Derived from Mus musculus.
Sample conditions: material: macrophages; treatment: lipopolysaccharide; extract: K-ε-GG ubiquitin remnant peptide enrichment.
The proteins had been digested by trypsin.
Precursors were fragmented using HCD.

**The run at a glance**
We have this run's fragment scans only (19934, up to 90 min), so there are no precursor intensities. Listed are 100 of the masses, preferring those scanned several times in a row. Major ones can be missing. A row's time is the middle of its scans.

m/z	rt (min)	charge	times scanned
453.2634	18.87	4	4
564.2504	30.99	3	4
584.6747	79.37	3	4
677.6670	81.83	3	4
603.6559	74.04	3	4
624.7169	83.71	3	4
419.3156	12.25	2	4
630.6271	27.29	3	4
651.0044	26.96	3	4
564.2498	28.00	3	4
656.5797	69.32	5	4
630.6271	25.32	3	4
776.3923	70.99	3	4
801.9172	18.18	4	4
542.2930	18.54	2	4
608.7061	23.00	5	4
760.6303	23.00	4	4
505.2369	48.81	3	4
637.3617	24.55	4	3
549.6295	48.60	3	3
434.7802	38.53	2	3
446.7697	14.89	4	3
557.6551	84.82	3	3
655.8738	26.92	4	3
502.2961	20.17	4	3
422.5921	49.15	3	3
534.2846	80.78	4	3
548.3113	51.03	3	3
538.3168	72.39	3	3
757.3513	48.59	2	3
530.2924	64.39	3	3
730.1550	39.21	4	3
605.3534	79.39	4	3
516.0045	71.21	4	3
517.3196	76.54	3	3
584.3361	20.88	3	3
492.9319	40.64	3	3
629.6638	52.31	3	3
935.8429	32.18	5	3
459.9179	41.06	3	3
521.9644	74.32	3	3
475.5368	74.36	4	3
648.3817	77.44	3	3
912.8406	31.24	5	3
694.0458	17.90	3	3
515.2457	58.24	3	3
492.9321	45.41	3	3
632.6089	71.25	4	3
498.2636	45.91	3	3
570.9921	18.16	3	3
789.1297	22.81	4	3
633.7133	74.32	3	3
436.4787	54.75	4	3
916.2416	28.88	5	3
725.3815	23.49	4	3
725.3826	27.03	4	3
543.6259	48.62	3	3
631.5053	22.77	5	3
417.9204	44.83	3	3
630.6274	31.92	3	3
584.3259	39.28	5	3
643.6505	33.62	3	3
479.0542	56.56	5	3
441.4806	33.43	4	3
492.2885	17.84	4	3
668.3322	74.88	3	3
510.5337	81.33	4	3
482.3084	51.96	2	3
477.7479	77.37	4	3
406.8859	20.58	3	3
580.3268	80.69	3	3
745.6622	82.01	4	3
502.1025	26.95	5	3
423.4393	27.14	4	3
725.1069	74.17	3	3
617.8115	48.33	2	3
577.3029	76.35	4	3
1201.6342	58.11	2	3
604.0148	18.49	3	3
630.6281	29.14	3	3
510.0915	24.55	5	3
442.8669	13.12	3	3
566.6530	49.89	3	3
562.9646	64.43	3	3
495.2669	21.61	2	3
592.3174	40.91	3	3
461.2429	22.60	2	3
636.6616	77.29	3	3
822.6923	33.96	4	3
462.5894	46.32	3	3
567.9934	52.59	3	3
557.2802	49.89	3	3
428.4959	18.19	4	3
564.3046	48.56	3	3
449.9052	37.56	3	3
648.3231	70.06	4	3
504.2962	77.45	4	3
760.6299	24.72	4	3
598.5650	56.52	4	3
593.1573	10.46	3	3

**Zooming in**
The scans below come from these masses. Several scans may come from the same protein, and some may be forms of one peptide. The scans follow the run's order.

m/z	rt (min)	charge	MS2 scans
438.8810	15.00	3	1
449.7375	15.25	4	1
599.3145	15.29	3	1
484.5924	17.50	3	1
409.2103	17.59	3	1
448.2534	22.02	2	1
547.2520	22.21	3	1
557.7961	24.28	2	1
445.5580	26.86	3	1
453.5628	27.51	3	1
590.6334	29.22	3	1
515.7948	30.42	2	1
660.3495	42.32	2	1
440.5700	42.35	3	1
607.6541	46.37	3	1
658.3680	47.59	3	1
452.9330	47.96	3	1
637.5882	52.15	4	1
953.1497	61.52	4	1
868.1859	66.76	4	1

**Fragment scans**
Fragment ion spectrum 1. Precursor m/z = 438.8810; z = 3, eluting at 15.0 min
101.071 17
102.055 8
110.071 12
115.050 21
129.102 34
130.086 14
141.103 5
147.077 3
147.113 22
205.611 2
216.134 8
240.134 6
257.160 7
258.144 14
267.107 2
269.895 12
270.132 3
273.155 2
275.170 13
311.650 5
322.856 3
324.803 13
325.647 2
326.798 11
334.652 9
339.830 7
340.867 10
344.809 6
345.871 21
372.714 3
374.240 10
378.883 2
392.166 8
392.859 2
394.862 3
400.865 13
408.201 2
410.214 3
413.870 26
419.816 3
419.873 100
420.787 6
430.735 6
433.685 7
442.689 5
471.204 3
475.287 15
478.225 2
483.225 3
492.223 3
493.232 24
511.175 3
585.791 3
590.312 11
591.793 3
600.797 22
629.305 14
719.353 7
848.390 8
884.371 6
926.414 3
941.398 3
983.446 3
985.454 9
Interpretation: SK(+114.04)HEEDTVQK
Certainty: 99%
Competing matches: none
From: Rab3 GTPase-activating protein non-catalytic subunit (Rab3gap2, Q8BMG7)
Peak annotations:
147.113,y1
275.170,y2
374.240,y3
475.287,y4
590.312,y5
719.353,y6
848.390,y7
985.454,y8
493.232,y8^2
941.398,b7
471.204,b7^2
129.102,y1-H2O
130.086,y1-NH3
257.160,y2-H2O
258.144,y2-NH3
511.175,HEED internal
101.071,imm. Q
102.055,imm. E
110.071,imm. H

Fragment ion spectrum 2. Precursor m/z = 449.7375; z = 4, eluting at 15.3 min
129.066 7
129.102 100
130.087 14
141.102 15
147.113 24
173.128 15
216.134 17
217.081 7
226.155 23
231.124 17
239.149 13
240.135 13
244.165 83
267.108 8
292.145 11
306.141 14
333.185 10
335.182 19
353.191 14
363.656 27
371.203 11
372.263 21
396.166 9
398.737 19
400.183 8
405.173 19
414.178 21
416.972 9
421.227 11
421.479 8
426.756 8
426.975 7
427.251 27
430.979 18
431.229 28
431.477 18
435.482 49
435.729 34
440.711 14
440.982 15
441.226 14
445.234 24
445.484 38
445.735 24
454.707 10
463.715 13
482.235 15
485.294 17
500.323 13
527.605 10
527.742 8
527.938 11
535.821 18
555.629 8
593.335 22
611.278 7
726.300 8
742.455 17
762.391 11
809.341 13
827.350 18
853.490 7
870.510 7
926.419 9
Interpretation: SKHEEDTVQK(+114.04)QKPK
Certainty: 98%
Competing matches: none
From: Rab3 GTPase-activating protein non-catalytic subunit (Rab3gap2, Q8BMG7)
Peak annotations:
147.113,y1
244.165,y2
372.263,y3
500.323,y4
742.455,y5
870.510,y6
485.294,y7^2
535.821,y8^2
593.335,y9^2
527.605,y12^3
216.134,b2
353.191,b3
482.235,b4
611.278,b5
306.141,b5^2
726.300,b6
363.656,b6^2
827.350,b7
414.178,b7^2
926.419,b8
463.715,b8^2
527.742,b9^2
129.102,y1-H2O
130.087,y1-NH3
226.155,y2-H2O
853.490,y6-NH3
427.251,y6-NH3^2
335.182,b3-H2O
809.341,b7-H2O
405.173,b7-H2O^2
454.707,b8-H2O^2
445.234,precursor-H2O^4
445.484,precursor-NH3^4
217.081,DT internal
267.108,HE internal
371.203,QK(+114.04) internal
445.735,precursor-NH3^4 M+1
527.938,y12^3 M+1

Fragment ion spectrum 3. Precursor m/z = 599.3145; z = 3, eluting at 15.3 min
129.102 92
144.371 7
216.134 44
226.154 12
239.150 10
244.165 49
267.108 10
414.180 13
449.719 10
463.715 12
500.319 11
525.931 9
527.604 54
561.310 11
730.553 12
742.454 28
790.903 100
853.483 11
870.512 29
The same neutral mass as scan 2, in a different charge state and at about the same time. Recurring here: scan 2's b2, b7^2, b8^2, y2, y4, y5, y6 and y12^3.
Interpretation: SKHEEDTVQK(+114.04)QKPK
Certainty: 80%
Competing matches: SKHEEDTVQKQK(+114.04)PK - 10%
The fragments leave the site open.
From: Rab3 GTPase-activating protein non-catalytic subunit (Rab3gap2, Q8BMG7)
Peak annotations for the first candidate:
244.165,y2
500.319,y4
742.454,y5
870.512,y6
790.903,y12^2
527.604,y12^3
216.134,b2
414.180,b7^2
463.715,b8^2
129.102,y1-H2O
226.154,y2-H2O
853.483,y6-NH3
267.108,HE internal

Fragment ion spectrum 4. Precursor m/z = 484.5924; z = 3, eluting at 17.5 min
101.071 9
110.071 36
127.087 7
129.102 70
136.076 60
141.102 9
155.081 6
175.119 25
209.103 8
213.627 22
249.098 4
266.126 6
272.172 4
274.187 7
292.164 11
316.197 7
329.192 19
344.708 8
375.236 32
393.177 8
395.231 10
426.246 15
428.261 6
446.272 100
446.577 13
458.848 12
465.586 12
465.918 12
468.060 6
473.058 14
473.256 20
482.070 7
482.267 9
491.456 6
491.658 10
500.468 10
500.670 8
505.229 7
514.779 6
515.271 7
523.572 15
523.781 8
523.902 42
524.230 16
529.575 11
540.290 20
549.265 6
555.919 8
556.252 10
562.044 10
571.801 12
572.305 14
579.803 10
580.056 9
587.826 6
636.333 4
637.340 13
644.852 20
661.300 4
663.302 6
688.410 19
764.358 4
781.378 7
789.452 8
Interpretation: YKQENTK(+114.04)ATVR
Certainty: 99%
Competing matches: none
From: Rab3 GTPase-activating protein non-catalytic subunit (Rab3gap2, Q8BMG7)
Peak annotations:
175.119,y1
274.187,y2
375.236,y3
446.272,y4
688.410,y5
344.708,y5^2
789.452,y6
395.231,y6^2
644.852,y10^2
292.164,b2
549.265,b4
663.302,b5
764.358,b6
428.261,y4-H2O
571.801,y9-H2O^2
636.333,y10-NH3^2
101.071,imm. Q
136.076,imm. Y
572.305,y9-H2O^2 M+1

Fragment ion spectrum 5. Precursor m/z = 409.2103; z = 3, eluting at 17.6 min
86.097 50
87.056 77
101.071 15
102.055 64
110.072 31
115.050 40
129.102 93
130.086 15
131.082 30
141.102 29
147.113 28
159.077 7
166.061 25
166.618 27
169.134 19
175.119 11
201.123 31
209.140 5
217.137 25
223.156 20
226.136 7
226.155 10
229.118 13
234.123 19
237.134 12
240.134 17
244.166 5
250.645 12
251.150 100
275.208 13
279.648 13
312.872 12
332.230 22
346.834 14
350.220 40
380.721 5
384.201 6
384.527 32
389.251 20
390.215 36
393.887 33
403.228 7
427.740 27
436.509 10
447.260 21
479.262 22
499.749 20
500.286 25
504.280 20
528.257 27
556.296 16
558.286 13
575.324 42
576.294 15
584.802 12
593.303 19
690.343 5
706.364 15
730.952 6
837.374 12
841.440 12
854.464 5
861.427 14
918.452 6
Interpretation: LHVENEDK(+114.04)K
Certainty: 99%
Competing matches: none
From: Coatomer subunit delta (Arcn1, Q5XJY5)
Peak annotations:
147.113,y1
389.251,y2
504.280,y3
251.150,b2
350.220,b3
479.262,b4
240.134,b4^2
593.303,b5
837.374,b7
129.102,y1-H2O
130.086,y1-NH3
223.156,a2
86.097,imm. L/I
87.056,imm. N
102.055,imm. E
110.072,imm. H

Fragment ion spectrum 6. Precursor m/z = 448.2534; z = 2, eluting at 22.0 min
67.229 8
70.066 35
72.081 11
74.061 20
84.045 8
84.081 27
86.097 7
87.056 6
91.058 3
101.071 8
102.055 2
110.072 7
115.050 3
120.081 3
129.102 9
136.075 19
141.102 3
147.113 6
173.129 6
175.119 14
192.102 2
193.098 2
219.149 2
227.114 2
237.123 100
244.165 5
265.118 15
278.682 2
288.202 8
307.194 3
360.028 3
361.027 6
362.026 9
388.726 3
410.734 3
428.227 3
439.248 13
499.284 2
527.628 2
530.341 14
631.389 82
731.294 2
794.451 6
Interpretation: TYTIRNK
Certainty: 60%
Competing matches: something unlisted - 40%
From: Amine oxidase [flavin-containing] B (Maob, Q8BW75), if the peptide is right
Peak annotations:
147.113,y1
530.341,y4
631.389,y5
794.451,y6
265.118,b2
129.102,y1-H2O
307.194,y5-H2O^2
388.726,y6-H2O^2
74.061,a1
237.123,a2
439.248,precursor-H2O^2
84.081,imm. K-NH3
86.097,imm. L/I
87.056,imm. N
136.075,imm. Y

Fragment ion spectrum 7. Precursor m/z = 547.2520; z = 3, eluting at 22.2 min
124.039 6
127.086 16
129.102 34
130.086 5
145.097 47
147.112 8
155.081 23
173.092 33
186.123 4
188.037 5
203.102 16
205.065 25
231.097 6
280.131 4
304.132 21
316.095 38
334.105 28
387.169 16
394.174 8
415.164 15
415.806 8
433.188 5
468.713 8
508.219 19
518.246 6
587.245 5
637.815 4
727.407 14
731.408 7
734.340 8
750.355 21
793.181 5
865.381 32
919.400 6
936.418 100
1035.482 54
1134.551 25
Interpretation: ATEGM(+15.99)VVADK(+114.04)NC(+57.02)SK
Certainty: 99%
Competing matches: none
From: Proteasome subunit beta type-7 (Psmb7, P70195)
Peak annotations:
147.112,y1
394.174,y3
508.219,y4
750.355,y5
865.381,y6
433.188,y6^2
936.418,y7
468.713,y7^2
1035.482,y8
518.246,y8^2
1134.551,y9
173.092,b2
129.102,y1-H2O
130.086,y1-NH3
919.400,y7-NH3
155.081,b2-H2O
587.245,b6-H2O
145.097,a2
203.102,TE-CO internal
205.065,GM(+15.99) internal
231.097,TE internal
304.132,GM(+15.99)V internal
316.095,EGM(+15.99)-H2O internal
334.105,EGM(+15.99) internal

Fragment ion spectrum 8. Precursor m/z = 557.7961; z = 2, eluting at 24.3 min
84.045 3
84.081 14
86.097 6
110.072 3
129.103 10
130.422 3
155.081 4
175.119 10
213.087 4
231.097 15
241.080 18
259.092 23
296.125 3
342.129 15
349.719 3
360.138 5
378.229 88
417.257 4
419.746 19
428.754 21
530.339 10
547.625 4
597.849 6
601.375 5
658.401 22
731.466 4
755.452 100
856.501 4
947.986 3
Interpretation: EETPGALK(+114.04)R
Certainty: 99%
Competing matches: none
From: Rab3 GTPase-activating protein non-catalytic subunit (Rab3gap2, Q8BMG7)
Peak annotations:
175.119,y1
417.257,y2
530.339,y3
601.375,y4
658.401,y5
755.452,y6
378.229,y6^2
856.501,y7
428.754,y7^2
259.092,b2
360.138,b3
419.746,y7-H2O^2
241.080,b2-H2O
342.129,b3-H2O
231.097,a2
155.081,PG internal
84.045,imm. E-H2O
86.097,imm. L/I

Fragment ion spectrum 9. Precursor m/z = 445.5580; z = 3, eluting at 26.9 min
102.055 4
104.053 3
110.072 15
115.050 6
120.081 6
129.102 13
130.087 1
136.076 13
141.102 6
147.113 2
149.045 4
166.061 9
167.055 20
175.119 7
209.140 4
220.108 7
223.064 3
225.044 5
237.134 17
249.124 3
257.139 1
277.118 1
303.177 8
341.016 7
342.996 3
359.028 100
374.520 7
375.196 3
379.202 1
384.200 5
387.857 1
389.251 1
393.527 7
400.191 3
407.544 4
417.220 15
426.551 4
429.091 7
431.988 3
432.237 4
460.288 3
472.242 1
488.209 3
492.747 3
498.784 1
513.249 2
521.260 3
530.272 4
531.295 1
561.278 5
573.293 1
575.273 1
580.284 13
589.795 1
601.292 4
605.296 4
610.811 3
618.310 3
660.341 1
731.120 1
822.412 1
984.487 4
Interpretation: VHFEK(+114.04)YNQR
Certainty: 99%
Competing matches: none
From: Pseudouridylate synthase 1 homolog (Pus1, Q9WU56)
Peak annotations:
175.119,y1
303.177,y2
417.220,y3
580.284,y4
237.134,b2
384.200,b3
513.249,b4
400.191,y3-NH3
209.140,a2
102.055,imm. E
110.072,imm. H
120.081,imm. F
136.076,imm. Y

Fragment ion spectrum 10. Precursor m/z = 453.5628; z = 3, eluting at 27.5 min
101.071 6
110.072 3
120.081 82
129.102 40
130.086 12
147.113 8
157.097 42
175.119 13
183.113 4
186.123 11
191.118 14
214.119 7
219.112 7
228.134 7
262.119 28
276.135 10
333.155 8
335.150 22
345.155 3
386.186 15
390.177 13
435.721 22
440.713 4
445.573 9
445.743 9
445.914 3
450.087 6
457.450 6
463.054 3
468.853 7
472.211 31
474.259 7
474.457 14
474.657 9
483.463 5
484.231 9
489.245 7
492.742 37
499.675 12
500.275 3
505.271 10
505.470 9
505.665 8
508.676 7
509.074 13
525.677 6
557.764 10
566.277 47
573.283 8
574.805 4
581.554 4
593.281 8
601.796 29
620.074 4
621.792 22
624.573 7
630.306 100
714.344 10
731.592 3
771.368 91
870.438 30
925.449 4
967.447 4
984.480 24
Interpretation: VGAFNVGK(+114.04)HC(+57.02)R
Certainty: 99%
Competing matches: none
From: Rab3 GTPase-activating protein non-catalytic subunit (Rab3gap2, Q8BMG7)
Peak annotations:
175.119,y1
335.150,y2
472.211,y3
714.344,y4
771.368,y5
386.186,y5^2
870.438,y6
435.721,y6^2
984.480,y7
492.742,y7^2
566.277,y8^2
601.796,y9^2
630.306,y10^2
157.097,b2
228.134,b3
489.245,b5
967.447,y7-NH3
484.231,y7-NH3^2
557.764,y8-NH3^2
593.281,y9-NH3^2
621.792,y10-NH3^2
129.102,a2
186.123,NV-CO internal
191.118,AF-CO internal
214.119,NV internal
219.112,AF internal
262.119,FN internal
276.135,GAF internal
333.155,AFN internal
390.177,GAFN internal
110.072,imm. H
120.081,imm. F

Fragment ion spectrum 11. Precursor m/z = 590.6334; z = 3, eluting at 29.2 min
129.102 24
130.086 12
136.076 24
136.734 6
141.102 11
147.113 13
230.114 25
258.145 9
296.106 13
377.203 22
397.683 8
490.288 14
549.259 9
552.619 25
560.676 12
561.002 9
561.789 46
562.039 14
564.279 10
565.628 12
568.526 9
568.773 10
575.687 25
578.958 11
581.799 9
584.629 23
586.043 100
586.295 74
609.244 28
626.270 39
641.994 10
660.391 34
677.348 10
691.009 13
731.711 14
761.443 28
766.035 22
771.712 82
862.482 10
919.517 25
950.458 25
Interpretation: YRC(+57.02)EK(+114.04)GTTAVLTEK
Certainty: 99%
Competing matches: none
From: Proteasome subunit beta type-7 (Psmb7, P70195)
Peak annotations:
147.113,y1
377.203,y3
490.288,y4
660.391,y6
761.443,y7
862.482,y8
919.517,y9
609.244,b4
129.102,y1-H2O
130.086,y1-NH3
258.145,y2-H2O
584.629,precursor-H2O^3
136.076,imm. Y

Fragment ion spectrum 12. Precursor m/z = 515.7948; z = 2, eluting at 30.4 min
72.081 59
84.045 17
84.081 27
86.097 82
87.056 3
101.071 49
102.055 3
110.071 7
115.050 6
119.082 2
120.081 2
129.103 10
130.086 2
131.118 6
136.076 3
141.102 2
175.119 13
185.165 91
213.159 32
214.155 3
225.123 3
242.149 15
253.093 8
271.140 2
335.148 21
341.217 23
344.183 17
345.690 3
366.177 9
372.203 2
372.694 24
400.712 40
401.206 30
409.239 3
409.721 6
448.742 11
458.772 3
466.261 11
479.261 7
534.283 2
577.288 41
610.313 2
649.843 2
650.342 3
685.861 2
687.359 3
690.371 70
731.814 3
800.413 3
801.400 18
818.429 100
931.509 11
Interpretation: VLQLK(+114.04)C(+57.02)R
Certainty: 99%
Competing matches: none
From: Rab3 GTPase-activating protein non-catalytic subunit (Rab3gap2, Q8BMG7)
Peak annotations:
175.119,y1
335.148,y2
577.288,y3
690.371,y4
345.690,y4^2
818.429,y5
409.721,y5^2
931.509,y6
466.261,y6^2
213.159,b2
341.217,b3
801.400,y5-NH3
401.206,y5-NH3^2
185.165,a2
214.155,LQ-CO internal
242.149,LQ internal
72.081,imm. V
84.045,imm. Q-NH3
86.097,imm. L/I
101.071,imm. Q

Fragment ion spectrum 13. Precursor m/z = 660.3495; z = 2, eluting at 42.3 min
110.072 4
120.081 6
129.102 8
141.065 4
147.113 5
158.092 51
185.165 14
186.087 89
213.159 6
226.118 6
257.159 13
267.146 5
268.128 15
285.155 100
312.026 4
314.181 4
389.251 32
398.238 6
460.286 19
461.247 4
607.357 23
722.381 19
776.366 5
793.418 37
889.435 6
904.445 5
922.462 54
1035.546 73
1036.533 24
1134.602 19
Interpretation: NAVLEADFAK(+114.04)K
Certainty: 99%
Competing matches: none
From: Proteasome subunit beta type-7 (Psmb7, P70195)
Peak annotations:
147.113,y1
389.251,y2
460.286,y3
607.357,y4
722.381,y5
793.418,y6
922.462,y7
1035.546,y8
1134.602,y9
186.087,b2
285.155,b3
398.238,b4
129.102,y1-H2O
904.445,y7-H2O
267.146,b3-H2O
268.128,b3-NH3
158.092,a2
257.159,a3
185.165,VL-CO internal
213.159,VL internal
314.181,AK(+114.04) internal
461.247,FAK(+114.04) internal
120.081,imm. F

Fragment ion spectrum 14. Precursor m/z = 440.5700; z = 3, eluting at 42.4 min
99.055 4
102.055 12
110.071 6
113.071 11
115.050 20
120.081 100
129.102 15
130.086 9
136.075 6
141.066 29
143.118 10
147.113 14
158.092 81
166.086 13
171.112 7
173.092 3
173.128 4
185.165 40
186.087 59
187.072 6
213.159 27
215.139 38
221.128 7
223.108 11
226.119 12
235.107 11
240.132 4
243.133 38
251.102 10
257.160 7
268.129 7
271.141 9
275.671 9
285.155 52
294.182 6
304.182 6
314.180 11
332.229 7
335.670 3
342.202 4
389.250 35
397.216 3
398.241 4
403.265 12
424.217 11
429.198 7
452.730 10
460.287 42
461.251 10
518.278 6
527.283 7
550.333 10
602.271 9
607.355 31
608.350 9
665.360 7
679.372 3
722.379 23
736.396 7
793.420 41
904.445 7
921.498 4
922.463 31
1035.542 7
Same neutral mass as scan 13, at another charge and at about the same time. The peaks in common include that scan's y1, y2, y3, y4, y5, y6, y7 and y8.
Interpretation: NAVLEADFAK(+114.04)K
Certainty: 99%
Competing matches: none
From: Proteasome subunit beta type-7 (Psmb7, P70195)
Peak annotations:
147.113,y1
389.250,y2
460.287,y3
607.355,y4
304.182,y4^2
722.379,y5
793.420,y6
397.216,y6^2
922.463,y7
1035.542,y8
518.278,y8^2
186.087,b2
285.155,b3
398.241,b4
527.283,b5
129.102,y1-H2O
130.086,y1-NH3
904.445,y7-H2O
452.730,y7-H2O^2
268.129,b3-NH3
158.092,a2
257.160,a3
143.118,AV-CO internal
171.112,AV internal
185.165,VL-CO internal
187.072,AD internal
213.159,VL internal
215.139,LE-CO internal
243.133,LE internal
314.180,AK(+114.04) internal
342.202,VLE internal
429.198,LEAD internal
461.251,FAK(+114.04) internal
102.055,imm. E
120.081,imm. F

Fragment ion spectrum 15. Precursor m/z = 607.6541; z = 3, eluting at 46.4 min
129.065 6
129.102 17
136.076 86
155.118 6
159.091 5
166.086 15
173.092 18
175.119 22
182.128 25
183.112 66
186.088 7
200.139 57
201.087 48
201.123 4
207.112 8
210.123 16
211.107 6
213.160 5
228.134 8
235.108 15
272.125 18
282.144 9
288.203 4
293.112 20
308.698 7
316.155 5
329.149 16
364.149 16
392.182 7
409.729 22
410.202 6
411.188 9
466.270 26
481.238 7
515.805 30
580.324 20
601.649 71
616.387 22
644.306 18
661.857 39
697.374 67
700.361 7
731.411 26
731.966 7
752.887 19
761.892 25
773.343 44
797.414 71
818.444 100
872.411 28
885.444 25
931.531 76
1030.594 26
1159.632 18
Interpretation: QVAEAYEVLSDAK(+114.04)KR
Certainty: 70%
Competing matches: QVAEAYEVLSDAKK(+114.04)R - 25%
The fragments leave the site open.
From: Isoform B of DnaJ homolog subfamily B member 6 (Dnajb6, O54946-2) (or a close relative)
Peak annotations for the first candidate:
175.119,y1
616.387,y4
308.698,y4^2
731.411,y5
818.444,y6
409.729,y6^2
931.531,y7
466.270,y7^2
1030.594,y8
515.805,y8^2
1159.632,y9
580.324,y9^2
661.857,y10^2
697.374,y11^2
761.892,y12^2
797.414,y13^2
228.134,b2
752.887,y12-H2O^2
210.123,b2-H2O
211.107,b2-NH3
282.144,b3-NH3
410.202,b4-H2O
411.188,b4-NH3
481.238,b5-H2O
644.306,b6-H2O
773.343,b7-H2O
872.411,b8-H2O
200.139,a2
601.649,precursor-H2O^3
173.092,AE-CO internal
183.112,LS-H2O internal
201.087,AE internal
201.123,LS internal
207.112,AY-CO internal
213.160,VL internal
235.108,AY internal
272.125,AEA internal
293.112,YE internal
364.149,EAY internal
392.182,YEV internal
136.076,imm. Y

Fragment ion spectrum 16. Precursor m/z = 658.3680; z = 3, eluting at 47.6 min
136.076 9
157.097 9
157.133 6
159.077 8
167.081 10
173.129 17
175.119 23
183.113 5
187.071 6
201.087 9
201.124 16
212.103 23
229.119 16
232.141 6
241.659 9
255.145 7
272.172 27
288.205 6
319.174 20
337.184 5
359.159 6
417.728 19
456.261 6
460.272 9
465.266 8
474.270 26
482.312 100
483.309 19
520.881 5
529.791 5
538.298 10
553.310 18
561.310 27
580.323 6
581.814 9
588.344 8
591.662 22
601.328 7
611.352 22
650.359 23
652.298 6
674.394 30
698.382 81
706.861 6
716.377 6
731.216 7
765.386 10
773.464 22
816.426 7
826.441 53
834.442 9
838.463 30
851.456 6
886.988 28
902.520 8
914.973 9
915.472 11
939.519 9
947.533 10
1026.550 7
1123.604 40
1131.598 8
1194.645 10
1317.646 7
Interpretation: LSPPAAK(+114.04)APSLQSEPLPR
Certainty: 99%
Competing matches: none
From: Rab3 GTPase-activating protein non-catalytic subunit (Rab3gap2, Q8BMG7)
Peak annotations:
175.119,y1
272.172,y2
482.312,y4
241.659,y4^2
611.352,y5
698.382,y6
826.441,y7
939.519,y8
1026.550,y9
1123.604,y10
1194.645,y11
838.463,y15^2
886.988,y16^2
591.662,y16^3
201.124,b2
947.533,b9
474.270,b9^2
851.456,b16^2
255.145,y2-NH3
553.310,y10-H2O^2
183.113,b2-H2O
465.266,b9-H2O^2
173.129,a2
650.359,PPAAK(+114.04)A internal

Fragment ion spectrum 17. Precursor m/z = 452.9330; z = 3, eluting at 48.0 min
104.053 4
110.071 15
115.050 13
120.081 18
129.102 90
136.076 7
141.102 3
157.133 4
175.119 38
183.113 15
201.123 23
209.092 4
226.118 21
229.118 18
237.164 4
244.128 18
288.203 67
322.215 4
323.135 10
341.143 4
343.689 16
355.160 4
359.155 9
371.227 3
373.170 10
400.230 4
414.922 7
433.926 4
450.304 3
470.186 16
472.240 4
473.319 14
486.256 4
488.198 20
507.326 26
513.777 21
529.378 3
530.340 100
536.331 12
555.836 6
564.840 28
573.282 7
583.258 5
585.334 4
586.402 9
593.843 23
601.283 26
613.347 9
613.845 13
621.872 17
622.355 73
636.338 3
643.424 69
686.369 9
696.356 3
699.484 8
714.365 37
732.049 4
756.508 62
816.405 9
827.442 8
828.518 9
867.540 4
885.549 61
Interpretation: LDDKELLK(+114.04)LR
Certainty: 99%
Competing matches: none
From: Rab3 GTPase-activating protein non-catalytic subunit (Rab3gap2, Q8BMG7)
Peak annotations:
175.119,y1
288.203,y2
530.340,y3
643.424,y4
322.215,y4^2
756.508,y5
885.549,y6
507.326,y7^2
564.840,y8^2
622.355,y9^2
229.118,b2
472.240,b4
601.283,b5
714.365,b6
827.442,b7
867.540,y6-H2O
555.836,y8-H2O^2
613.347,y9-H2O^2
613.845,y9-NH3^2
696.356,b6-H2O
201.123,a2
686.369,a6
244.128,DK internal
355.160,DKE-H2O internal
359.155,DDK internal
371.227,KEL internal
373.170,DKE internal
486.256,DKEL internal
488.198,DDKE internal

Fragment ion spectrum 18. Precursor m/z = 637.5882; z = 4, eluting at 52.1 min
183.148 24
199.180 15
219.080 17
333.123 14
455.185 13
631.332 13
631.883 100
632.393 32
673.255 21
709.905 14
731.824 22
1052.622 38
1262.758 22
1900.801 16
Interpretation: AM(+15.99)NPQDLQNTGVPIAATAK(+114.04)LVHK
Certainty: 60%
Competing matches: something unlisted - 40%
From: Rab3 GTPase-activating protein non-catalytic subunit (Rab3gap2, Q8BMG7), if the peptide is right
Peak annotations:
1052.622,y9
1262.758,y11
631.883,y11^2
219.080,b2
333.123,b3
673.255,b6
455.185,NPQD internal

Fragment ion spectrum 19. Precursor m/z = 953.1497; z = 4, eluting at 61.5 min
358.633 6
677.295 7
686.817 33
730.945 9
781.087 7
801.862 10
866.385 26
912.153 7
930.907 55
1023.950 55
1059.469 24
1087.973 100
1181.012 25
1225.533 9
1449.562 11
Interpretation: DPSK(+114.04)TSSWEDDSWGAWEETEPREPEEEGNTSK
Certainty: 90%
Competing matches: none
From: Rab3 GTPase-activating protein non-catalytic subunit (Rab3gap2, Q8BMG7)
Peak annotations:
686.817,y12^2
801.862,y14^2
866.385,y15^2
930.907,y16^2
1023.950,y17^2
1059.469,y18^2
1087.973,y19^2
1181.012,y20^2
1449.562,b12

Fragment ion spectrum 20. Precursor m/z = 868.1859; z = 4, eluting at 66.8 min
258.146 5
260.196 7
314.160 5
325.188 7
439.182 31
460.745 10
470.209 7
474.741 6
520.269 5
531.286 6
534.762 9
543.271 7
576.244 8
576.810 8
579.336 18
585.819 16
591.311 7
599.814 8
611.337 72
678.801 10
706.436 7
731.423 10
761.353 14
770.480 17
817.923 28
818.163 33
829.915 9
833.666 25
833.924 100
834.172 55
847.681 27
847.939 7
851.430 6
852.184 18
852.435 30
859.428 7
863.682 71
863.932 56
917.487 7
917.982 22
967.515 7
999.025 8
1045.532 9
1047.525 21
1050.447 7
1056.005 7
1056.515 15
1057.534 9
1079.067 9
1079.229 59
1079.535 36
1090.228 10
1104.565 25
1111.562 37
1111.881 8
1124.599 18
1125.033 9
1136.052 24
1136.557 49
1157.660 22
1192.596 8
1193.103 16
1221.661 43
Interpretation: none found

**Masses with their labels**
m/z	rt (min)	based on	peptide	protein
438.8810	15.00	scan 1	SK(+114.04)HEEDTVQK	Rab3gap2
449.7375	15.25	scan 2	SKHEEDTVQK(+114.04)QKPK	Rab3gap2
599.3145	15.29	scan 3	SKHEEDTVQK(+114.04)QKPK (site uncertain)	Rab3gap2
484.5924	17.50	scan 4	YKQENTK(+114.04)ATVR	Rab3gap2
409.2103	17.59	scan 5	LHVENEDK(+114.04)K	Arcn1
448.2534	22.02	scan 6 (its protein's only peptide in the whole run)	TYTIRNK (uncertain)	Maob, if the peptide is right (rests on one peptide)
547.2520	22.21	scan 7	ATEGM(+15.99)VVADK(+114.04)NC(+57.02)SK	Psmb7
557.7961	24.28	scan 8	EETPGALK(+114.04)R	Rab3gap2
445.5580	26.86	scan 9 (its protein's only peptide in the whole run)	VHFEK(+114.04)YNQR	Pus1 (rests on one peptide)
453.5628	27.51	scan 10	VGAFNVGK(+114.04)HC(+57.02)R	Rab3gap2
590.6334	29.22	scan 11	YRC(+57.02)EK(+114.04)GTTAVLTEK	Psmb7
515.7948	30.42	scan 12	VLQLK(+114.04)C(+57.02)R	Rab3gap2
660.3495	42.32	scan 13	NAVLEADFAK(+114.04)K	Psmb7
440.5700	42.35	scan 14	NAVLEADFAK(+114.04)K	Psmb7
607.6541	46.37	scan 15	QVAEAYEVLSDAK(+114.04)KR (site uncertain)	Dnajb6 (or a close relative)
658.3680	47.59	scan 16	LSPPAAK(+114.04)APSLQSEPLPR	Rab3gap2
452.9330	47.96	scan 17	LDDKELLK(+114.04)LR	Rab3gap2
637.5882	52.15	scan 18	AM(+15.99)NPQDLQNTGVPIAATAK(+114.04)LVHK (uncertain)	Rab3gap2, if the peptide is right
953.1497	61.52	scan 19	DPSK(+114.04)TSSWEDDSWGAWEETEPREPEEEGNTSK	Rab3gap2
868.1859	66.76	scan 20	unknown	-

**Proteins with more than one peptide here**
- Scans 1, 2, 3, 4, 8, 10, 12, 16, 17 and 19: 9 peptides of Rab3 GTPase-activating protein non-catalytic subunit (Rab3gap2, Q8BMG7). These scans cover residues 27-67, 183-189, 352-365, 484-494, 672-681, 687-697 and 905-922 of its 1366 residues. Scan 18 may belong here too.
- Scans 7, 11, 13 and 14: 3 peptides of Proteasome subunit beta type-7 (Psmb7, P70195). These scans cover residues 22-32, 63-76 and 245-258 of its 277 residues.